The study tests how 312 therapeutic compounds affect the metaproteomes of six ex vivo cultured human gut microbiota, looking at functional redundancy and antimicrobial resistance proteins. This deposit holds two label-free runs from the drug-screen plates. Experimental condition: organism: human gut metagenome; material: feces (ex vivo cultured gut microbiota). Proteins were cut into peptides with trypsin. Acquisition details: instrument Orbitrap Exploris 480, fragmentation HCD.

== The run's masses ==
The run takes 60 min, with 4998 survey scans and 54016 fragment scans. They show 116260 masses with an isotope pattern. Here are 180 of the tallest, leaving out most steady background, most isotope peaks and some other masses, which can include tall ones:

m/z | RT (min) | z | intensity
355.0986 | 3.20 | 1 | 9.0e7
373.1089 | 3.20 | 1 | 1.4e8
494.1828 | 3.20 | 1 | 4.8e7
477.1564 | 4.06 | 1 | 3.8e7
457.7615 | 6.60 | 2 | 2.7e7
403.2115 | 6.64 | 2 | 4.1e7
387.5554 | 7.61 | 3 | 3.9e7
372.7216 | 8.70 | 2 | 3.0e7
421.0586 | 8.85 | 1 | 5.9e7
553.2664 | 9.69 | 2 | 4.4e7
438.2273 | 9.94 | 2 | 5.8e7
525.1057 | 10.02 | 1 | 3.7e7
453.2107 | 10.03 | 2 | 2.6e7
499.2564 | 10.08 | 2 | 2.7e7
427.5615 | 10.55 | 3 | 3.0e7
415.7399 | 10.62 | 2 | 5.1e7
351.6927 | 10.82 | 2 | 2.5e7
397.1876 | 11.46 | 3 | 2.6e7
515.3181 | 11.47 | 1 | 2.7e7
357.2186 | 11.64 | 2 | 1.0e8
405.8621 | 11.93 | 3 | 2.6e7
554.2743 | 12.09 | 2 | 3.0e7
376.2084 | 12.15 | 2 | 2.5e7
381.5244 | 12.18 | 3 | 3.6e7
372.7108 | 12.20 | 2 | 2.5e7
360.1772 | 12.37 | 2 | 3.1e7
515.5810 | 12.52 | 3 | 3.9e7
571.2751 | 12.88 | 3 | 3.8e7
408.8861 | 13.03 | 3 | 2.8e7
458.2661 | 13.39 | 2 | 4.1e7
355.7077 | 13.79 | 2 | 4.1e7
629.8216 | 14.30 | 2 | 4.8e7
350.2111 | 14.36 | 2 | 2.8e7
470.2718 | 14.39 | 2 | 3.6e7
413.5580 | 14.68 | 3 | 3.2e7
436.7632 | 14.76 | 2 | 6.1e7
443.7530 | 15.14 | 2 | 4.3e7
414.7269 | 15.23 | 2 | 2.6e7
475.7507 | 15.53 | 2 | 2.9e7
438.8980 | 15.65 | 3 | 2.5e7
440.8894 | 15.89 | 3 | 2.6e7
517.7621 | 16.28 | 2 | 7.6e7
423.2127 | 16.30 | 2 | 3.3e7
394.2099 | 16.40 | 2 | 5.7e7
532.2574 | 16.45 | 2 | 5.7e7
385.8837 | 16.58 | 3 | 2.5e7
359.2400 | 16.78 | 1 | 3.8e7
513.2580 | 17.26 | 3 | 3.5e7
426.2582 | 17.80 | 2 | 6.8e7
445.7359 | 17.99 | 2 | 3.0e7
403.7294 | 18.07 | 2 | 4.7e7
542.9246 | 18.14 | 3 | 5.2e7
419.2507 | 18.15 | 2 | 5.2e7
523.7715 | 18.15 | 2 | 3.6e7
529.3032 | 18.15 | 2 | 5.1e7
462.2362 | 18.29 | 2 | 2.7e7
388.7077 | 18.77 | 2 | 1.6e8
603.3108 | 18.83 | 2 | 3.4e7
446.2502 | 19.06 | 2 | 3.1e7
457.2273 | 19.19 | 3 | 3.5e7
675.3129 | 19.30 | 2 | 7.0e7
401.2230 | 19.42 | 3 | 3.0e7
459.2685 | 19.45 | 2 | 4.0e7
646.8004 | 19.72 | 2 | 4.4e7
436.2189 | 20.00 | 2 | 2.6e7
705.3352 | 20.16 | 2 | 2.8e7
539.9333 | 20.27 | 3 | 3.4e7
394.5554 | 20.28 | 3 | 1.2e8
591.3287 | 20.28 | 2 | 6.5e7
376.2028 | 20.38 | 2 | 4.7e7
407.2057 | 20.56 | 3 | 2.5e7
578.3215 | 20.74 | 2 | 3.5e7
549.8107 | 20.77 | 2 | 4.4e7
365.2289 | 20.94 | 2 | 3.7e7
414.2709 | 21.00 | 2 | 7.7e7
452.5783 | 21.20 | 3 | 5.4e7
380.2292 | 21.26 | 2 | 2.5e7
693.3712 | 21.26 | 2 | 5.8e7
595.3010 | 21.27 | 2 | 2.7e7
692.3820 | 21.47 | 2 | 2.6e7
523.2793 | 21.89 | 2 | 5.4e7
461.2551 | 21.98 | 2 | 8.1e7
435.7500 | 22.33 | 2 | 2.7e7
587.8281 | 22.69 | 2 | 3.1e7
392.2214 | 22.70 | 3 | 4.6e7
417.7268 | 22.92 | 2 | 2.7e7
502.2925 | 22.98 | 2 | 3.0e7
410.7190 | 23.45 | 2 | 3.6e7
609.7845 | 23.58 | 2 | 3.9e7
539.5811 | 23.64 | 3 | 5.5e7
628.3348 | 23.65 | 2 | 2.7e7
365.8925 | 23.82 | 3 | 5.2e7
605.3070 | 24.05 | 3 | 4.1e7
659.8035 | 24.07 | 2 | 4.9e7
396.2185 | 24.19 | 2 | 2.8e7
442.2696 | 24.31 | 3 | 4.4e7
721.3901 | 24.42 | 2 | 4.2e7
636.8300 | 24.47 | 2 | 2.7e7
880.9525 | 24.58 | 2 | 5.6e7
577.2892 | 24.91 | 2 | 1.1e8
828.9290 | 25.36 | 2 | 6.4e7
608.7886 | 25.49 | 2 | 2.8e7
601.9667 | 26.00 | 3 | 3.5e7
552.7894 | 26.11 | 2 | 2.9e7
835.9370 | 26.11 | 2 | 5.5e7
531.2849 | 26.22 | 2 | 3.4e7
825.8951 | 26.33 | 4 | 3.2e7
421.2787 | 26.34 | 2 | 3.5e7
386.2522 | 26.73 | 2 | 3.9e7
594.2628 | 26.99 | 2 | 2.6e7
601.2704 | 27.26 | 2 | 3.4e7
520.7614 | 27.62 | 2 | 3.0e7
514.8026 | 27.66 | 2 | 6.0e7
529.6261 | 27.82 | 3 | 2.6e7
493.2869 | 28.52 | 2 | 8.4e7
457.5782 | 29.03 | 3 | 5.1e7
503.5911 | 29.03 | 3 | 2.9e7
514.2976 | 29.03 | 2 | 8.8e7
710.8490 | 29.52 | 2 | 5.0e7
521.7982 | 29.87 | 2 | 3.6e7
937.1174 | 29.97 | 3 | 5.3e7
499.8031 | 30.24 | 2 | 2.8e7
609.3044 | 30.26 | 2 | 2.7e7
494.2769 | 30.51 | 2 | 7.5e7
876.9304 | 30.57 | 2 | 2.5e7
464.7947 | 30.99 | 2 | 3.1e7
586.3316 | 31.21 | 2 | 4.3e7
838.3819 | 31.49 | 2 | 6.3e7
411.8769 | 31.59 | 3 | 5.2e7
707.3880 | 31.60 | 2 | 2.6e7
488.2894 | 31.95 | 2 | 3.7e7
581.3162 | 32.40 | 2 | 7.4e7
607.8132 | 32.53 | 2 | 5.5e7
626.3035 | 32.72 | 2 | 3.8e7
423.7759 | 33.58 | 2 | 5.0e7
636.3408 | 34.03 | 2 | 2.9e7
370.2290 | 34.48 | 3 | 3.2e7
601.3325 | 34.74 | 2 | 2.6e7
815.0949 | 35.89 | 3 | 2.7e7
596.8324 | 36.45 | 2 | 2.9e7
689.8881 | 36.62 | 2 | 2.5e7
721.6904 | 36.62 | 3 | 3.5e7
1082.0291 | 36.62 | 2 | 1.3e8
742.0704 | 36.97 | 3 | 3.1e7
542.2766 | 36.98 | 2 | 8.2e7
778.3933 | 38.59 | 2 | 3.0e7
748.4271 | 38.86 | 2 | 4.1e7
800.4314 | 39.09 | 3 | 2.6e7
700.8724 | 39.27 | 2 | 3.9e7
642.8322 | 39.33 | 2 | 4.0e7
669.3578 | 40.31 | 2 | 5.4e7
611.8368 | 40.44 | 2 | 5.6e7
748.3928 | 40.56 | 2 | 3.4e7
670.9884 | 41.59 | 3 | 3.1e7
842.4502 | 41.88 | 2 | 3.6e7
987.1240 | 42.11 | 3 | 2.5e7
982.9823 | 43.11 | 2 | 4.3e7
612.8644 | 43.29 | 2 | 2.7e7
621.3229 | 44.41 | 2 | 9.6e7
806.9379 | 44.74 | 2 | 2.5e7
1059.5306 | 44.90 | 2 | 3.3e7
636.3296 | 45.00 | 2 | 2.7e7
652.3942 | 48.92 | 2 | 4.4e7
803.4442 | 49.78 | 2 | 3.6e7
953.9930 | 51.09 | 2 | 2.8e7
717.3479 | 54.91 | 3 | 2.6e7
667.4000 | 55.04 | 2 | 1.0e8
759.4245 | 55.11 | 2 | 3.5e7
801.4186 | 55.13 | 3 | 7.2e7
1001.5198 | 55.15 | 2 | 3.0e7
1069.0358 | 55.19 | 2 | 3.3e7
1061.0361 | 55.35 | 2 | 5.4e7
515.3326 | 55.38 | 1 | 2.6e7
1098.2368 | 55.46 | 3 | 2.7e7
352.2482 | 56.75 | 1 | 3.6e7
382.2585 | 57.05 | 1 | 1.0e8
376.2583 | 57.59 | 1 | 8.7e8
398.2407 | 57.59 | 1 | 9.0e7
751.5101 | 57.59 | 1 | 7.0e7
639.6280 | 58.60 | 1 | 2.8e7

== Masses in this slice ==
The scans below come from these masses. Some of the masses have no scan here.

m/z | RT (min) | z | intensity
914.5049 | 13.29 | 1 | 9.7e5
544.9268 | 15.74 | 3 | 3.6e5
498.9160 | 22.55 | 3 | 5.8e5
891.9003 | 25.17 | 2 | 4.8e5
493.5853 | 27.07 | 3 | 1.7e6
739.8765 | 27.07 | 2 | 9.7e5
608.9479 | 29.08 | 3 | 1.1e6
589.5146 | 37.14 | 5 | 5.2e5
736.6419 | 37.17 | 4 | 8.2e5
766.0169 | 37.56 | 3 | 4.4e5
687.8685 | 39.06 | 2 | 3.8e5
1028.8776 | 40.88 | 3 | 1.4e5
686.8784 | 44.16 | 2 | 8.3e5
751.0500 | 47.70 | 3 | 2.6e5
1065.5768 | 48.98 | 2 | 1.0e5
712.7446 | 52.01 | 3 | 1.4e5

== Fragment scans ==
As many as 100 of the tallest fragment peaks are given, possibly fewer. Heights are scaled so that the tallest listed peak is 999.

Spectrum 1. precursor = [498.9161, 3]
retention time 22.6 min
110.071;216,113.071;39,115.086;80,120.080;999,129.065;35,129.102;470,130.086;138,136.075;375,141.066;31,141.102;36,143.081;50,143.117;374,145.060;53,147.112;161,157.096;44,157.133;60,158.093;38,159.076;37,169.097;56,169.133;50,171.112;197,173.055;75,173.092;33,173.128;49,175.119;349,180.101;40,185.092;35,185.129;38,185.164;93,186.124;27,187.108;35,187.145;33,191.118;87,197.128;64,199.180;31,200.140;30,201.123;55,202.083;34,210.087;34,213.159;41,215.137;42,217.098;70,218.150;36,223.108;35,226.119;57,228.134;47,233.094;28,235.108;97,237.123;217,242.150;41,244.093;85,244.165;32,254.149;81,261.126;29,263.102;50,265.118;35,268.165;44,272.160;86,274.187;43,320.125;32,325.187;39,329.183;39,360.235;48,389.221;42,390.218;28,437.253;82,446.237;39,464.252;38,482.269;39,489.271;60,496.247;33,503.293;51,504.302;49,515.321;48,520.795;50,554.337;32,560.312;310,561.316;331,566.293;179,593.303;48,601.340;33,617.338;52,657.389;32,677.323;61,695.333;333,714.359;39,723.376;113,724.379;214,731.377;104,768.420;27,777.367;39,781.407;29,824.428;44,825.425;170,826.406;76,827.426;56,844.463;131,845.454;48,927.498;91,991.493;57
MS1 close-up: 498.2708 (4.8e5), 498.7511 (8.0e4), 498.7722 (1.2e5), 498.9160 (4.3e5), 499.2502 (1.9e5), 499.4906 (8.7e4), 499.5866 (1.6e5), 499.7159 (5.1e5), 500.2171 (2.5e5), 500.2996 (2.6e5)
Peak assignments: y1 = 175.119, y3 = 360.235, y4 = 489.271, y5 = 617.338, y6 = 731.377, y7 = 844.463, y8 = 991.493, y8++ = 496.247, b2 = 263.102, b3 = 320.125, y1-NH3 = 158.093, y6-NH3 = 714.359, y7-NH3 = 827.426, y8-CH4SO = 927.498, y8-CH4SO++ = 464.252, a2 = 235.108, GAI internal = 242.150, DGA internal = 244.093, imm(F) = 120.080
Possible sequences:
  FDGAIM(ox)LNQEGKR (confidence 0.99)
Probably mixed in: GLTYGGSLAR/2 at m/z 497.77, with b2 = 171.112, b3 = 272.160, y5 = 503.293, y6 = 560.312, y7 = 723.376, y8 = 824.428

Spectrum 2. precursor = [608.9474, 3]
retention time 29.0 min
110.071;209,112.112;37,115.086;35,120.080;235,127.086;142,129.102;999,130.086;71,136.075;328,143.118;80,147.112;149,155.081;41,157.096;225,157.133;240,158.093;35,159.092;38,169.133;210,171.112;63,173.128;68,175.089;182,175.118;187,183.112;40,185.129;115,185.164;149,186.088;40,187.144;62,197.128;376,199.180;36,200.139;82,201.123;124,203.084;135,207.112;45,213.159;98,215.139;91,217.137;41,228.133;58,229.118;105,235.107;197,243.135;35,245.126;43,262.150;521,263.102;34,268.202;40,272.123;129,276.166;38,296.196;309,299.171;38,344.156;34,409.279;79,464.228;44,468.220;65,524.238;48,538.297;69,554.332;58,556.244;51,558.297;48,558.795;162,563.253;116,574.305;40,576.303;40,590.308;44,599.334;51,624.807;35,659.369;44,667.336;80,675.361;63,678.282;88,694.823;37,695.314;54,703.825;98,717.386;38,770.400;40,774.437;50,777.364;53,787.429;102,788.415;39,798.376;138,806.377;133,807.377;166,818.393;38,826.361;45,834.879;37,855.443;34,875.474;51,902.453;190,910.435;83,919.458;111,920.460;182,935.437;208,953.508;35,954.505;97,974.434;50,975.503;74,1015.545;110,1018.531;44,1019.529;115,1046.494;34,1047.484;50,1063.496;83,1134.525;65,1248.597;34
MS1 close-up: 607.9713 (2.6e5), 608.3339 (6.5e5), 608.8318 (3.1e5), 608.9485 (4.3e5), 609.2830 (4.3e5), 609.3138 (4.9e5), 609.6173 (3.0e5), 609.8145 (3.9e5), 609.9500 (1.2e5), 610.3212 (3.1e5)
Peak assignments: y1 = 175.118, y2 = 276.166, y4 = 538.297, y5 = 667.336, y6 = 798.376, y7 = 935.437, y7++ = 468.220, y8 = 1063.496, y9 = 1134.525, y12++ = 703.825, y13++ = 777.364, y14++ = 834.879, b2 = 157.096, b3 = 272.123, y1-NH3 = 158.093, y12-H2O++ = 694.823, y12-NH3++ = 695.314, y14-NH3++ = 826.361, a2 = 129.102, GTNA internal = 344.156, imm(H) = 110.071, imm(F) = 120.080, imm(Y) = 136.075
Possible sequences:
  GVDFGTNAQHMEYVTR (confidence 0.99)

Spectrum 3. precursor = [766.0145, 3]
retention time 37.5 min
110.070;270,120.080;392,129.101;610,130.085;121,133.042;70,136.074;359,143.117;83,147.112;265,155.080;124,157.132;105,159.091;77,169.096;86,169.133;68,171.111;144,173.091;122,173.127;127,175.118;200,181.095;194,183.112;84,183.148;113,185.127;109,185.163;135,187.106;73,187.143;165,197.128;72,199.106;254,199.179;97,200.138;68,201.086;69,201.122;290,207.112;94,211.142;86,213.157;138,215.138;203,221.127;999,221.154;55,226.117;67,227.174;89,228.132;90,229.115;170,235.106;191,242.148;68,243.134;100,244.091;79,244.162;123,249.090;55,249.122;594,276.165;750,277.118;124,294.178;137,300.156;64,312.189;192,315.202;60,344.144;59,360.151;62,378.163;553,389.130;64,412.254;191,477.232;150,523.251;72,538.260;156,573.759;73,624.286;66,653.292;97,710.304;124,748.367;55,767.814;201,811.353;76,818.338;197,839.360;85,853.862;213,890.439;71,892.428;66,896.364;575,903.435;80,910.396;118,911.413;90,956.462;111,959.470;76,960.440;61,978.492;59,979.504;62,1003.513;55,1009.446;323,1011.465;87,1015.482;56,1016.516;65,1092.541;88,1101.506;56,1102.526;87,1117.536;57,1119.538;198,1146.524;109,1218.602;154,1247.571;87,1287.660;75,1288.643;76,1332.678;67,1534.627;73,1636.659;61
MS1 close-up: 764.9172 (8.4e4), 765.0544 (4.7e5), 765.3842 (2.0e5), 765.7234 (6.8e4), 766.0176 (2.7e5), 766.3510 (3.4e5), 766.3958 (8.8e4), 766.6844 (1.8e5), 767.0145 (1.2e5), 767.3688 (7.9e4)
Peak assignments: y1 = 175.118, y2 = 276.165, y4 = 538.260, y5 = 653.292, y7 = 839.360, y8 = 896.364, y9 = 1009.446, y10 = 1146.524, y10++ = 573.759, y11 = 1247.571, y11++ = 624.286, y13++ = 710.304, y14 = 1534.627, y14++ = 767.814, y15++ = 818.338, y16++ = 853.862, y17++ = 910.396, b2 = 249.122, b3 = 378.163, b4 = 477.232, b3-H2O = 360.151, a2 = 221.127, LG-CO internal = 143.117, AT-H2O internal = 155.080, LA-CO internal = 157.132, LG internal = 171.111, AT internal = 173.091, LA internal = 185.127, VL-CO internal = 185.163, EV-CO internal = 201.122, VL internal = 213.157, LGG internal = 228.132, EV internal = 229.115, GGE internal = 244.091, FE internal = 277.118, TN(deam)GD internal = 389.130, imm(H) = 110.070, imm(F) = 120.080
Possible sequences:
  TFEVLATN(deam)GDTHLGGEDFDTR (confidence 0.99)

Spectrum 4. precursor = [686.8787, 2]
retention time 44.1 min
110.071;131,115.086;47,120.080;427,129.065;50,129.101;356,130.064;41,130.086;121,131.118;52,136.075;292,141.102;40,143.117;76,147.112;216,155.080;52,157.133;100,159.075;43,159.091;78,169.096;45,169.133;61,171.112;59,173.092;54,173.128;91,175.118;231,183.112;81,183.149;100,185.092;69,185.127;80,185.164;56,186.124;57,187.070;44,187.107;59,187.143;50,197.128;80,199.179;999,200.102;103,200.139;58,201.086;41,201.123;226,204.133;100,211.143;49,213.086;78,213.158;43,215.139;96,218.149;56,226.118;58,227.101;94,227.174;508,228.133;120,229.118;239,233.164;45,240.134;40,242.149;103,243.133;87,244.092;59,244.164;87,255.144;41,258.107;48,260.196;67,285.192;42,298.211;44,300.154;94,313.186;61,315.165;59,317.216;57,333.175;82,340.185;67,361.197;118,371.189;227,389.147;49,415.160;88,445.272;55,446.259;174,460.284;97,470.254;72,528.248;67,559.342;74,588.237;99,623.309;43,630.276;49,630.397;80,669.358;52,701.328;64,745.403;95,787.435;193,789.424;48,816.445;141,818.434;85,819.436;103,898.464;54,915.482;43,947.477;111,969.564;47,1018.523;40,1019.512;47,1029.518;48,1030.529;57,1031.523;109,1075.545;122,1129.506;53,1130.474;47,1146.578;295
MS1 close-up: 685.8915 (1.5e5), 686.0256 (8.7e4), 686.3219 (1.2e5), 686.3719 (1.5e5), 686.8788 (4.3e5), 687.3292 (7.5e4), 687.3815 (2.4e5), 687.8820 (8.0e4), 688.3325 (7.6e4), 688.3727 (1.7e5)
Peak assignments: none
Possible sequences: no confident match

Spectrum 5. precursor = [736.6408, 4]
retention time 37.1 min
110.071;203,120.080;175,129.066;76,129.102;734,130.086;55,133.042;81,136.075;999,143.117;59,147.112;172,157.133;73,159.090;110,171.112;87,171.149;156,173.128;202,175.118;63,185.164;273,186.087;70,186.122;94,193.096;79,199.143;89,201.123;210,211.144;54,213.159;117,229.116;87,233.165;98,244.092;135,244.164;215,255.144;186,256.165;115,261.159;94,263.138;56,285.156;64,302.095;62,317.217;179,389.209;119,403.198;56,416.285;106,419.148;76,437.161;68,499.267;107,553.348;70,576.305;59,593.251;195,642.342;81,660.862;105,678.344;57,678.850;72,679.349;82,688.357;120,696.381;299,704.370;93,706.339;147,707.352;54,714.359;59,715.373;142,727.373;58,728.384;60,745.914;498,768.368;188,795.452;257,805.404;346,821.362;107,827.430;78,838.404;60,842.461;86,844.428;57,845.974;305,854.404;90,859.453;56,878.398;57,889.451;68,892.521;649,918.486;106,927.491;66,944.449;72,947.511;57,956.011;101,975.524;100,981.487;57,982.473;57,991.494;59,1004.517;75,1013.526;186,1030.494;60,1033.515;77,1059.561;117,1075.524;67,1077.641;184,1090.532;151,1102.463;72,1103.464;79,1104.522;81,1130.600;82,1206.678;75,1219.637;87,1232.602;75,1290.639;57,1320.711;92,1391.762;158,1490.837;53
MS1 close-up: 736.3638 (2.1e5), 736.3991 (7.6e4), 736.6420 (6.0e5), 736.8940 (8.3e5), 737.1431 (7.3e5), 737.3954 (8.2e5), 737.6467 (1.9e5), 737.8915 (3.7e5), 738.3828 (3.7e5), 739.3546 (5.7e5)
Peak assignments: y1 = 147.112, y3 = 317.217, y4 = 416.285, y5 = 553.348, y8 = 892.521, y10 = 1077.641, y11 = 1206.678, y12 = 1320.711, y12++ = 660.862, y13 = 1391.762, y13++ = 696.381, y14 = 1490.837, y14++ = 745.914, y15++ = 795.452, y16++ = 845.974, y18++ = 956.011, y19++ = 1013.526, b2 = 213.159, b6 = 642.342, b7 = 805.404, b8 = 918.486, b9 = 1033.515, b10 = 1090.532, y1-H2O = 129.102, y1-NH3 = 130.086, y18-NH3++ = 947.511, y19-H2O++ = 1004.517, a2 = 185.164, VA-CO internal = 143.117, VA internal = 171.112, VV-CO internal = 171.149, TV-CO internal = 173.128, AN internal = 186.087, GK internal = 186.122, VV internal = 199.143, TV internal = 201.123, ID internal = 229.116, NE internal = 244.092, VAN internal = 285.156, DEG internal = 302.095, imm(H) = 110.071, imm(Y) = 136.075
Possible sequences:
  VLKDEGYIDGYTVVANEGKPELHVGLK (confidence 0.99)

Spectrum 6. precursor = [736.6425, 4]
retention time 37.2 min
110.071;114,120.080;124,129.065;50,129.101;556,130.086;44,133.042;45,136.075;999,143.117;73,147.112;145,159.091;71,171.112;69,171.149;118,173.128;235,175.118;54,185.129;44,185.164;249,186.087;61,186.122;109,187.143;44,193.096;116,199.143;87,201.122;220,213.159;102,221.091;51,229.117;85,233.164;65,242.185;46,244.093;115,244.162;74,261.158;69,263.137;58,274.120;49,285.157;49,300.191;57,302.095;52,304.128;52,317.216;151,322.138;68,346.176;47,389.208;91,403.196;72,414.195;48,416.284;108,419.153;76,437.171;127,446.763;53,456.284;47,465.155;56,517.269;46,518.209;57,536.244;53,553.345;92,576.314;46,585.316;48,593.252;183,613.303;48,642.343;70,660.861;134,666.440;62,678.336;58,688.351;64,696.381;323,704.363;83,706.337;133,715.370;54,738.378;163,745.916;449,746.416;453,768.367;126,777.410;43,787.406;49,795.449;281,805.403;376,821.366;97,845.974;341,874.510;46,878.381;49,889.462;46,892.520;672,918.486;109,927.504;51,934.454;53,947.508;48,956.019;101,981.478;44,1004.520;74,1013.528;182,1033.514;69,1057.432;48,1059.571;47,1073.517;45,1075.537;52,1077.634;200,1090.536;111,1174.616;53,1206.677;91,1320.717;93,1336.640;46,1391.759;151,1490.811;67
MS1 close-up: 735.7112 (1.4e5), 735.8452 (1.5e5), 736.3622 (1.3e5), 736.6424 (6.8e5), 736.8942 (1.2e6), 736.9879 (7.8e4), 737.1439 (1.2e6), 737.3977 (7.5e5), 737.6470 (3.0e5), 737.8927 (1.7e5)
Same precursor as scan 5 and at about the same time. The peaks in common include that scan's y13, y13++, y14, y14++, y15++, y16++, y18++ and y19++.
Peak assignments: y1 = 147.112, y3 = 317.216, y4 = 416.284, y5 = 553.345, y8 = 892.520, y8++ = 446.763, y10 = 1077.634, y11 = 1206.677, y12 = 1320.717, y12++ = 660.861, y13 = 1391.759, y13++ = 696.381, y14 = 1490.811, y14++ = 745.916, y15++ = 795.449, y16++ = 845.974, y17++ = 927.504, y18++ = 956.019, y19++ = 1013.528, b2 = 213.159, b4 = 456.284, b5 = 585.316, b6 = 642.343, b7 = 805.403, b8 = 918.486, b9 = 1033.514, b10 = 1090.536, y1-H2O = 129.101, y1-NH3 = 130.086, y2-H2O = 242.185, y3-NH3 = 300.191, y8-H2O = 874.510, y18-NH3++ = 947.508, y19-H2O++ = 1004.520, b10-NH3 = 1073.517, b12-H2O = 1336.640, a2 = 185.164, a7 = 777.410, VA-CO internal = 143.117, VA internal = 171.112, VV-CO internal = 171.149, TV-CO internal = 173.128, AN internal = 186.087, GK internal = 186.122, GY-CO internal = 193.096, VV internal = 199.143, TV internal = 201.122, GY internal = 221.091, ID internal = 229.117, NE internal = 244.093, VAN internal = 285.157, DEG internal = 302.095, GYT-H2O internal = 304.128, GYT internal = 322.138, VANE internal = 414.195, DEGY internal = 465.155, PELHV internal = 576.314, imm(H) = 110.071, imm(Y) = 136.075, y14++ isotope = 746.416
Possible sequences:
  VLKDEGYIDGYTVVANEGKPELHVGLK (confidence 0.99)

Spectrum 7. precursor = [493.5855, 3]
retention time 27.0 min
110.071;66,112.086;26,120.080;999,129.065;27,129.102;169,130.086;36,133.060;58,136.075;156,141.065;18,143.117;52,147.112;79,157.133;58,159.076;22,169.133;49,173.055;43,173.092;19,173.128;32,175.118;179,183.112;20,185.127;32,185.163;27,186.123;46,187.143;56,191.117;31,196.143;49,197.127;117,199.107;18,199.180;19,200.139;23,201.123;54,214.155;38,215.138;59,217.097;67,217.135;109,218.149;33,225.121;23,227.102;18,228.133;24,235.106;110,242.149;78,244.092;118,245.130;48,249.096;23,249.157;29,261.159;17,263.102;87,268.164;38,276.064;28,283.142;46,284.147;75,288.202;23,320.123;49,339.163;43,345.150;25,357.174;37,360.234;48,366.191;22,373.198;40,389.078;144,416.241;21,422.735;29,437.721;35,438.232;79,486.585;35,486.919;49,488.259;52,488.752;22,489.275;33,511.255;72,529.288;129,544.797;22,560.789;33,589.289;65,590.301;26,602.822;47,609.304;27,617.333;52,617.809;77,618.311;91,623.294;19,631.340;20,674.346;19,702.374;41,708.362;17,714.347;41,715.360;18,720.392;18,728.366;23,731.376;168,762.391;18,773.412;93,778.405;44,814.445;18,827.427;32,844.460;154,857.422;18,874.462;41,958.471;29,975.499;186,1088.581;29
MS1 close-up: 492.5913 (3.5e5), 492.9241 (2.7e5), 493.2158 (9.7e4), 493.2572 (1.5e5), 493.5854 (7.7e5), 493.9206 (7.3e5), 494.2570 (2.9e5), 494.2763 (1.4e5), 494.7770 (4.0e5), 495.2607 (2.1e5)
Relative to scan 1, this peptide measures about 15.99 Da lighter. Recurring here: scan 1's b2, b3, y1, y3, y4, y5, y6 and y7. Shifted by that mass, divided by the ion's charge: scan 1's y8 to 975.499, y8++ to 488.259.
Peak assignments: y1 = 175.118, y3 = 360.234, y4 = 489.275, y5 = 617.333, y6 = 731.376, y6++ = 366.191, y7 = 844.460, y7++ = 422.735, y8 = 975.499, y8++ = 488.259, y9 = 1088.581, y9++ = 544.797, b2 = 263.102, b3 = 320.123, y6-NH3 = 714.347, y7-NH3 = 827.427, y8-NH3 = 958.471, a2 = 235.106, GAI internal = 242.149, DGA internal = 244.092, DGAI internal = 357.174, imm(R-NH3) = 112.086, imm(F) = 120.080
Possible sequences:
  FDGAIMLNQEGKR (confidence 0.99)

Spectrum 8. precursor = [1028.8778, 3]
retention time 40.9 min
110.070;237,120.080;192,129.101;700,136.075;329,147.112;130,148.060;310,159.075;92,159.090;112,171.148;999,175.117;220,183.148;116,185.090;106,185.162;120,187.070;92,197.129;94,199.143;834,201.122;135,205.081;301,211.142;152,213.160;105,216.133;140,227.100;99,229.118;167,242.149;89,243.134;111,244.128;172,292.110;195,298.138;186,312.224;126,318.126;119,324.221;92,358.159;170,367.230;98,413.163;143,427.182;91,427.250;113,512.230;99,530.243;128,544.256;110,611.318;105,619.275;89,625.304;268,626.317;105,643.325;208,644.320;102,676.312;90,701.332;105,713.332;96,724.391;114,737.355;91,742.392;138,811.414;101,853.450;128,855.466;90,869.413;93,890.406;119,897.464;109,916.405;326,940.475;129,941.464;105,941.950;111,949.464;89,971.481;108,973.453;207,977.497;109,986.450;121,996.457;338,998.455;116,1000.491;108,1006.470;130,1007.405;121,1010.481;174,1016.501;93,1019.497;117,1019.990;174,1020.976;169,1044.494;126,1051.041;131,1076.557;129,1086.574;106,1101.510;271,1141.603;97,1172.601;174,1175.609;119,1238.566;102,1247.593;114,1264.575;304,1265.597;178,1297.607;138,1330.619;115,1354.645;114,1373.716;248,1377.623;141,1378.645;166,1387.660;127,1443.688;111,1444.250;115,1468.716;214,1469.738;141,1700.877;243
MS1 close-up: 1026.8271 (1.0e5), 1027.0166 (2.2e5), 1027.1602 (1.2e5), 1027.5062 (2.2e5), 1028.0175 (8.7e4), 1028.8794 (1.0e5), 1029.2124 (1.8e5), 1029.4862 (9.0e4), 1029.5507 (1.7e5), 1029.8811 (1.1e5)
Peak assignments: y1 = 148.060, y2 = 205.081, y3 = 292.110, y9 = 916.405, y10 = 1044.494, y11 = 1101.510, y12 = 1264.575, y16 = 1700.877, y20++ = 1051.041, b2 = 199.143, b3 = 312.224, b4 = 427.250, b6 = 643.325, b7 = 742.392, b8 = 855.466, y2-H2O = 187.070, y14-NH3++ = 737.355, b7-H2O = 724.391, a2 = 171.148, PEA internal = 298.138, IDE internal = 358.159, imm(Y) = 136.075
Possible sequences:
  VVIDESVIEGQSKPLLIYGKPEAQQASGE (confidence 0.99)

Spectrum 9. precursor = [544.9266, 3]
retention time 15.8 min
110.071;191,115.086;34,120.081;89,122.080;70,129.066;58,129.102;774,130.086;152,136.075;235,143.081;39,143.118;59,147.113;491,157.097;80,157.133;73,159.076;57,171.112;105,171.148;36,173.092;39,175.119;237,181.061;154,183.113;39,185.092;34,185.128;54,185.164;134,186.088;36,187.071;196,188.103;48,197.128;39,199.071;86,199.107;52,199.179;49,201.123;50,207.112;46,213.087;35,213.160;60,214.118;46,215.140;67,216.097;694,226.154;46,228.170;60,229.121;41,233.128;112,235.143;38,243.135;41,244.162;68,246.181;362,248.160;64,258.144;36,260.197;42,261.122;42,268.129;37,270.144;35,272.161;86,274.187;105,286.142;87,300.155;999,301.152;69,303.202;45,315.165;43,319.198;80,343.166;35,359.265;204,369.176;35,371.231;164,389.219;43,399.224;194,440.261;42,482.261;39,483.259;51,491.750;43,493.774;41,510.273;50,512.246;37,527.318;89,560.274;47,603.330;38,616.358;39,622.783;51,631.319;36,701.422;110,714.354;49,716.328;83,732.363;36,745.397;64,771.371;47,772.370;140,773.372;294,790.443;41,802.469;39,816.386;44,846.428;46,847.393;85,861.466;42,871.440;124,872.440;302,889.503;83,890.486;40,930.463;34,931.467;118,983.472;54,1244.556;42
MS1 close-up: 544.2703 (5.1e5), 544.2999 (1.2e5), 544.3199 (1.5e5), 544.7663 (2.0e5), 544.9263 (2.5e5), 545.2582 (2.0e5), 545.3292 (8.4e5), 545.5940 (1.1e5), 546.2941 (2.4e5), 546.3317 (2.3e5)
Peak assignments: y1 = 147.113, y2 = 246.181, y3 = 303.202, y4 = 440.261, y5 = 603.330, y11 = 1244.556, y11++ = 622.783, b2 = 226.154, b3 = 389.219, b5++ = 301.152, b6 = 716.328, y1-H2O = 129.102, y1-NH3 = 130.086, y2-H2O = 228.170, y6-NH3 = 714.354, imm(H) = 110.071, imm(Y) = 136.075
Possible sequences:
  KPYPDDADQYHGVK (confidence 0.99)

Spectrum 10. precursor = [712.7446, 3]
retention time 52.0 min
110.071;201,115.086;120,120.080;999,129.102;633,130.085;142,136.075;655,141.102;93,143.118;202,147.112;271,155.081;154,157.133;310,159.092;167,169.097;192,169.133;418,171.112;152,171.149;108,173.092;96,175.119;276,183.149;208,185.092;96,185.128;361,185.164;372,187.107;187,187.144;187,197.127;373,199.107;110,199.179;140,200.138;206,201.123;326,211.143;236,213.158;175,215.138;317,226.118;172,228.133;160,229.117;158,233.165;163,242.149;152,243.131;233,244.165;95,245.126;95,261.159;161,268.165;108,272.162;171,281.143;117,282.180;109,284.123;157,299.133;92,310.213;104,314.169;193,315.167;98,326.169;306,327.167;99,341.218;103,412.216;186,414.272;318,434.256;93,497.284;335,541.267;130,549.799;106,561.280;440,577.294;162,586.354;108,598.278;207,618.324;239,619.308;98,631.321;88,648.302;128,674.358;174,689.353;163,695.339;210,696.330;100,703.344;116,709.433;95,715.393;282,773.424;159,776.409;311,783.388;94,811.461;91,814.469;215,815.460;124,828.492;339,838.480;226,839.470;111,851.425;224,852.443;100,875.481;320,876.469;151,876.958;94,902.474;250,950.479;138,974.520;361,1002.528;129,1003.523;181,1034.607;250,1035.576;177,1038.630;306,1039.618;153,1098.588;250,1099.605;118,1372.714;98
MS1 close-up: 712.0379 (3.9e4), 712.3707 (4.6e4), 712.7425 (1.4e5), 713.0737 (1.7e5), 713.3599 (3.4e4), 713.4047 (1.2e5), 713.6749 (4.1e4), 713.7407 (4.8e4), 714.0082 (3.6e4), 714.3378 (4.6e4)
Peak assignments: y1 = 175.119, y5 = 561.280, y5++ = 281.143, y6 = 674.358, y7 = 773.424, y8 = 902.474, y10 = 1098.588, y10++ = 549.799, b7++ = 341.218, b8 = 828.492, b10 = 1038.630, y7-CH4SO = 709.433, b2-NH3 = 211.143, b8-NH3 = 811.461, imm(F) = 120.080
Possible sequences:
  KVPVLGSFPLPVEVIPM(ox)AAR (confidence 0.90)

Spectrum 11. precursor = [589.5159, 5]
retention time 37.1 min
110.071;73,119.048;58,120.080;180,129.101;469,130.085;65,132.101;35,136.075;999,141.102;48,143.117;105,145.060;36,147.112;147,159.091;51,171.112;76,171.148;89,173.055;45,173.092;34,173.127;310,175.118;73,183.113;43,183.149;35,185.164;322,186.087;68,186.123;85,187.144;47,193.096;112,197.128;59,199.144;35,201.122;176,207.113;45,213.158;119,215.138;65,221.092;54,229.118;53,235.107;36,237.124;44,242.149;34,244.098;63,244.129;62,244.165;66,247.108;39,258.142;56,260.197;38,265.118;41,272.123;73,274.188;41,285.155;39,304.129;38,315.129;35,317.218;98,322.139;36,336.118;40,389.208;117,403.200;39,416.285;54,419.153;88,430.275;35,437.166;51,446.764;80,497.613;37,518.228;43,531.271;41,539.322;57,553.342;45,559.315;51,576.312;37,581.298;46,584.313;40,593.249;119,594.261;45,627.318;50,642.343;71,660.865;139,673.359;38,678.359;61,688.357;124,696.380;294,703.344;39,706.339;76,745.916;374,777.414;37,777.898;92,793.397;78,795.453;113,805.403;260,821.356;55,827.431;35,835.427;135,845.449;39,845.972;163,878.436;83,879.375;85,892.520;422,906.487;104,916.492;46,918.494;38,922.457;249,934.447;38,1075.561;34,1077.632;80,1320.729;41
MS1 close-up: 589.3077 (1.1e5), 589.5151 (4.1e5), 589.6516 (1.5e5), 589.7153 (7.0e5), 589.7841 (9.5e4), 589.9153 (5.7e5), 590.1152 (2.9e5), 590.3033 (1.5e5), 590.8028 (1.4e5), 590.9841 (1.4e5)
The same neutral mass as scan 6, at another charge and at about the same time. Recurring here: that scan's y8++, y10, y12, y12++, y13++, y14++, y15++ and y16++.
Peak assignments: y1 = 147.112, y2 = 260.197, y3 = 317.218, y4 = 416.285, y5 = 553.342, y8 = 892.520, y8++ = 446.764, y10 = 1077.632, y10++ = 539.322, y12 = 1320.729, y12++ = 660.865, y13++ = 696.380, y14++ = 745.916, y14+++ = 497.613, y15++ = 795.453, y16++ = 845.972, b2 = 213.158, b6 = 642.343, b7 = 805.403, b8 = 918.494, y1-H2O = 129.101, y1-NH3 = 130.085, a2 = 185.164, a7 = 777.414, VA-CO internal = 143.117, DG-CO internal = 145.060, VA internal = 171.112, VV-CO internal = 171.148, DG internal = 173.055, TV-CO internal = 173.127, TV-H2O internal = 183.113, AN internal = 186.087, GK internal = 186.123, GY-CO internal = 193.096, VV internal = 199.144, TV internal = 201.122, GY internal = 221.092, ID internal = 229.118, YT-CO internal = 237.124, KD internal = 244.129, YT-H2O internal = 247.108, YT internal = 265.118, VAN internal = 285.155, GYT-H2O internal = 304.129, ANE internal = 315.129, GYT internal = 322.139, DGY internal = 336.118, DGYT internal = 437.166, PELHV internal = 576.312, imm(H) = 110.071, imm(Y) = 136.075
Possible sequences:
  VLKDEGYIDGYTVVANEGKPELHVGLK (confidence 0.99)

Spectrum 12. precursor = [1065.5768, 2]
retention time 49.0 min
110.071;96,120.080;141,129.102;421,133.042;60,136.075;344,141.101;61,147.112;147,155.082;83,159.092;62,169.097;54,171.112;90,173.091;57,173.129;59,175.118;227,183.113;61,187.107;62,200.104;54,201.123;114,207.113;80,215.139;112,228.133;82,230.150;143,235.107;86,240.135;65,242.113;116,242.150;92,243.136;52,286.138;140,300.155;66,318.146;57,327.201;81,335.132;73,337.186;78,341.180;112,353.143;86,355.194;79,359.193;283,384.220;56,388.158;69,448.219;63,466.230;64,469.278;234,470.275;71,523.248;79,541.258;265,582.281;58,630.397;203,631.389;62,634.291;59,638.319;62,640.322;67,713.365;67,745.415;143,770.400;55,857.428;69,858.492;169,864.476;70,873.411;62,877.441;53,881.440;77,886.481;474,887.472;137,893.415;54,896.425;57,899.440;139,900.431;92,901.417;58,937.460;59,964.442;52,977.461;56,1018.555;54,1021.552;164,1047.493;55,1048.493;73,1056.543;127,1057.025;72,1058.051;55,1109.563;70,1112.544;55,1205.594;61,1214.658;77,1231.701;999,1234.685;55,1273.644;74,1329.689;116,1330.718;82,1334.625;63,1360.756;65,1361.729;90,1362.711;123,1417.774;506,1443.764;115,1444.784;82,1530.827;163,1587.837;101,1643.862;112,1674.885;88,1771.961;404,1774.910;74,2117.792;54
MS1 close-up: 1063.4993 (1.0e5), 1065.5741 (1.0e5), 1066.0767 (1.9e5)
Peak assignments: y1 = 175.118, y6 = 630.397, y7 = 745.415, y8 = 858.492, y9 = 1021.552, y11 = 1231.701, y12 = 1360.756, y13 = 1417.774, y14 = 1530.827, y16 = 1674.885, y17 = 1771.961, y17++ = 886.481, b2 = 230.150, b3 = 359.193, b7 = 713.365, b8 = 770.400, b9 = 899.440, b11 = 1109.563, y11-NH3 = 1214.658, b3-H2O = 341.180, b6-H2O = 582.281, b9-H2O = 881.440, PG internal = 155.082, LG internal = 171.112, AT internal = 173.091, SL-CO internal = 173.129, SL-H2O internal = 183.113, SL internal = 201.123, TL internal = 215.139, PGS internal = 242.113, VAA internal = 242.150, DVA internal = 286.138, LGE internal = 300.155, KEP-H2O internal = 337.186, KEP internal = 355.194, PGSLGE internal = 541.258, imm(Y) = 136.075
Possible sequences:
  TKEPGSLGEPLYLDVAATLR (confidence 0.99)

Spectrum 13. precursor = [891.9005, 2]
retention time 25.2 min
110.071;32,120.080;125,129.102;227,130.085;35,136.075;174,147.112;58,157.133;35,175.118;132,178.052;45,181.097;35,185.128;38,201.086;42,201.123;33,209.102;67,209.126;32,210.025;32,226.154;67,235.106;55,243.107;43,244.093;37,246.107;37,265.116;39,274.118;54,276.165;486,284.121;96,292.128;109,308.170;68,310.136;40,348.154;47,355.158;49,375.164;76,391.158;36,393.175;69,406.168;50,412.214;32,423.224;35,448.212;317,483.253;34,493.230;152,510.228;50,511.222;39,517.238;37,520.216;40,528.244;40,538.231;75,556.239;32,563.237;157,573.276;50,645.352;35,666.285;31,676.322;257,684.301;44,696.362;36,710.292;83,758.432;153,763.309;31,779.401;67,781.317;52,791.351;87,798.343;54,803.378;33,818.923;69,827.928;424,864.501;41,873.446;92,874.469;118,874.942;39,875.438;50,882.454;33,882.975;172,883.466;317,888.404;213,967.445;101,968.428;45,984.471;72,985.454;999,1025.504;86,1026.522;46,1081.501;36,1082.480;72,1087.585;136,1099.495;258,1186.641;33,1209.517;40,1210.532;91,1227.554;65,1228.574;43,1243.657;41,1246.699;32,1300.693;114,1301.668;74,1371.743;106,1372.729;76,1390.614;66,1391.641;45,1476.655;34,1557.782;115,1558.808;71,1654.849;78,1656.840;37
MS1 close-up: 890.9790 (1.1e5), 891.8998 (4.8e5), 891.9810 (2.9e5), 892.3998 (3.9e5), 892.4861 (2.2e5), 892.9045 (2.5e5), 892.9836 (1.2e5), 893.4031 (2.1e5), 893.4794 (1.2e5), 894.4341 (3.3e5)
Peak assignments: y1 = 175.118, y2 = 276.165, y4 = 448.212, y5 = 563.237, y6 = 676.322, y7 = 791.351, y8 = 888.404, y9 = 985.454, y9++ = 493.230, y10 = 1099.495, y11 = 1227.554, y12 = 1390.614, b2 = 235.106, b3 = 292.128, b4 = 393.175, b5 = 556.239, b6 = 684.301, b7 = 798.343, y9-H2O = 967.445, y9-NH3 = 968.428, y10-NH3 = 1082.480, y11-NH3 = 1210.532, b3-H2O = 274.118, b4-H2O = 375.164, b5-H2O = 538.231, b6-H2O = 666.285, b7-NH3 = 781.317, a5 = 528.244, QN internal = 243.107, SGT internal = 246.107, TY internal = 265.116, PPD internal = 310.136, YQN internal = 406.168, PPDL internal = 423.224, imm(F) = 120.080, imm(Y) = 136.075
Possible sequences:
  FSGTYQNPPDLN(deam)GDTR (confidence 0.99)

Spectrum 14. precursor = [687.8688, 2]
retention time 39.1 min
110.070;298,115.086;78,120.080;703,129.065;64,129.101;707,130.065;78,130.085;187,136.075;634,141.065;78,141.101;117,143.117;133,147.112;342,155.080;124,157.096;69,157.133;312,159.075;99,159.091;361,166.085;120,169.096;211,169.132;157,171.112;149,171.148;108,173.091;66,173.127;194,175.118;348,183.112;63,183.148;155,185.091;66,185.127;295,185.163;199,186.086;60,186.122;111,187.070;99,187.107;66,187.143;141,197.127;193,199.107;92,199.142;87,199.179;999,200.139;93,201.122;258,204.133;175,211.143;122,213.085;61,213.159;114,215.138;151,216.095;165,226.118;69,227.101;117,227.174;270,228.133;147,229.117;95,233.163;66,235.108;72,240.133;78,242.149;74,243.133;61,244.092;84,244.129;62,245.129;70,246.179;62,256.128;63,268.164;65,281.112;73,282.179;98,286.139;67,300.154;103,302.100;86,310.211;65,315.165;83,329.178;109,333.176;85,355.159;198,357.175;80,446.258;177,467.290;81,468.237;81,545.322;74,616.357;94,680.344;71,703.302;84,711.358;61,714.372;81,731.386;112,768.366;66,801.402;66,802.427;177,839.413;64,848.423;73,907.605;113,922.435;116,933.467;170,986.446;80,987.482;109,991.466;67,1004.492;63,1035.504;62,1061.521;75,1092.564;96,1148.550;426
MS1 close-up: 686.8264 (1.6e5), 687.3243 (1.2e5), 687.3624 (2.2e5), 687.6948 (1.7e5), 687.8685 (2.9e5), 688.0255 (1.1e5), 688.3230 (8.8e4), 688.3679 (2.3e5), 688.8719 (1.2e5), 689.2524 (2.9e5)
Peak assignments: y1 = 147.112, y2 = 204.133, y3 = 333.176, y4 = 446.258, y5 = 545.322, y6 = 616.357, y7 = 731.386, y8 = 802.427, y12 = 1148.550, b2 = 227.174, y1-H2O = 129.101, y1-NH3 = 130.085, y2-H2O = 186.122, y2-NH3 = 187.107, y3-H2O = 315.165, y7-NH3 = 714.372, a2 = 199.179, IAG internal = 242.149, DAV internal = 286.139, LEG internal = 300.154, ADAV internal = 357.175
Possible sequences:
  LIAGAM(ox)ADAVLEGK (confidence 0.99)

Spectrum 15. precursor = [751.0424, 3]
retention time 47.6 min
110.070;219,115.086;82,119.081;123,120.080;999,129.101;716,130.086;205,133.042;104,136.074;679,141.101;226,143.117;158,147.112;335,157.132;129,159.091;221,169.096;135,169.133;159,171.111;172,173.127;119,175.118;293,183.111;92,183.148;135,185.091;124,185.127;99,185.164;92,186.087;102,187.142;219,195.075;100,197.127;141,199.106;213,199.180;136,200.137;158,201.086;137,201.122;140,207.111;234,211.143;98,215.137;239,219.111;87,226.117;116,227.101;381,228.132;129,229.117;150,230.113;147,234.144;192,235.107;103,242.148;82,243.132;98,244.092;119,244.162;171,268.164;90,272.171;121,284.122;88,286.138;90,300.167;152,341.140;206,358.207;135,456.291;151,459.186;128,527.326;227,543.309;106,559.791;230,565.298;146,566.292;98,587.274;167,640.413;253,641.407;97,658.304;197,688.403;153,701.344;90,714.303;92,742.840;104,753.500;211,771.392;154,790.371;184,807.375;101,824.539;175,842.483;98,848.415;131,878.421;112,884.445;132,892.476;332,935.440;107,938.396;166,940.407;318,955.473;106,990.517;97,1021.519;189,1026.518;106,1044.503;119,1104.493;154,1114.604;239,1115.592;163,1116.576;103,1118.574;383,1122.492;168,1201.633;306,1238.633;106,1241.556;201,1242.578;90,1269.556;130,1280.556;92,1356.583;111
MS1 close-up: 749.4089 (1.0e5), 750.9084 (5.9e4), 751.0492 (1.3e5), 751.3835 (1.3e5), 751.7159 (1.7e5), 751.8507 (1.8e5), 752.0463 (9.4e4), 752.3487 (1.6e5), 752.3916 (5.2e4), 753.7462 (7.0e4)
Peak assignments: y1 = 175.118, y6 = 688.403, y8 = 892.476, y9 = 1021.519, y10 = 1118.574, y10++ = 559.791, b2 = 235.107, b7 = 848.415, b8 = 935.440, y3-NH3 = 358.207, y11-H2O = 1201.633, b6-H2O = 701.344, a2 = 207.111, PEG internal = 284.122, SPT internal = 286.138, imm(F) = 120.080
Possible sequences:
  SFNEKLESPTPEGFAELISR (confidence 0.90)

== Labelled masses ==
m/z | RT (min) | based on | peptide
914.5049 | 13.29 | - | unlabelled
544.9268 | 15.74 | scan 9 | KPYPDDADQYHGVK
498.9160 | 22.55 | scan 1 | FDGAIM(ox)LNQEGKR
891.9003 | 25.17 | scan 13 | FSGTYQNPPDLN(deam)GDTR
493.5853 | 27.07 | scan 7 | FDGAIMLNQEGKR
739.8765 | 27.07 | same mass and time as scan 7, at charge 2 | FDGAIMLNQEGKR
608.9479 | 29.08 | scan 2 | GVDFGTNAQHMEYVTR
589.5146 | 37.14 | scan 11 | VLKDEGYIDGYTVVANEGKPELHVGLK
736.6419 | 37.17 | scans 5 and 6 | VLKDEGYIDGYTVVANEGKPELHVGLK
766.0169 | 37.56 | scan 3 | TFEVLATN(deam)GDTHLGGEDFDTR
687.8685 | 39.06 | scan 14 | LIAGAM(ox)ADAVLEGK
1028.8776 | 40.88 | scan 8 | VVIDESVIEGQSKPLLIYGKPEAQQASGE
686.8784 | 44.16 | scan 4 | unlabelled
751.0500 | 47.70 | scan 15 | SFNEKLESPTPEGFAELISR
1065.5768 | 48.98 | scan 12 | TKEPGSLGEPLYLDVAATLR
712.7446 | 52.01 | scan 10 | KVPVLGSFPLPVEVIPM(ox)AAR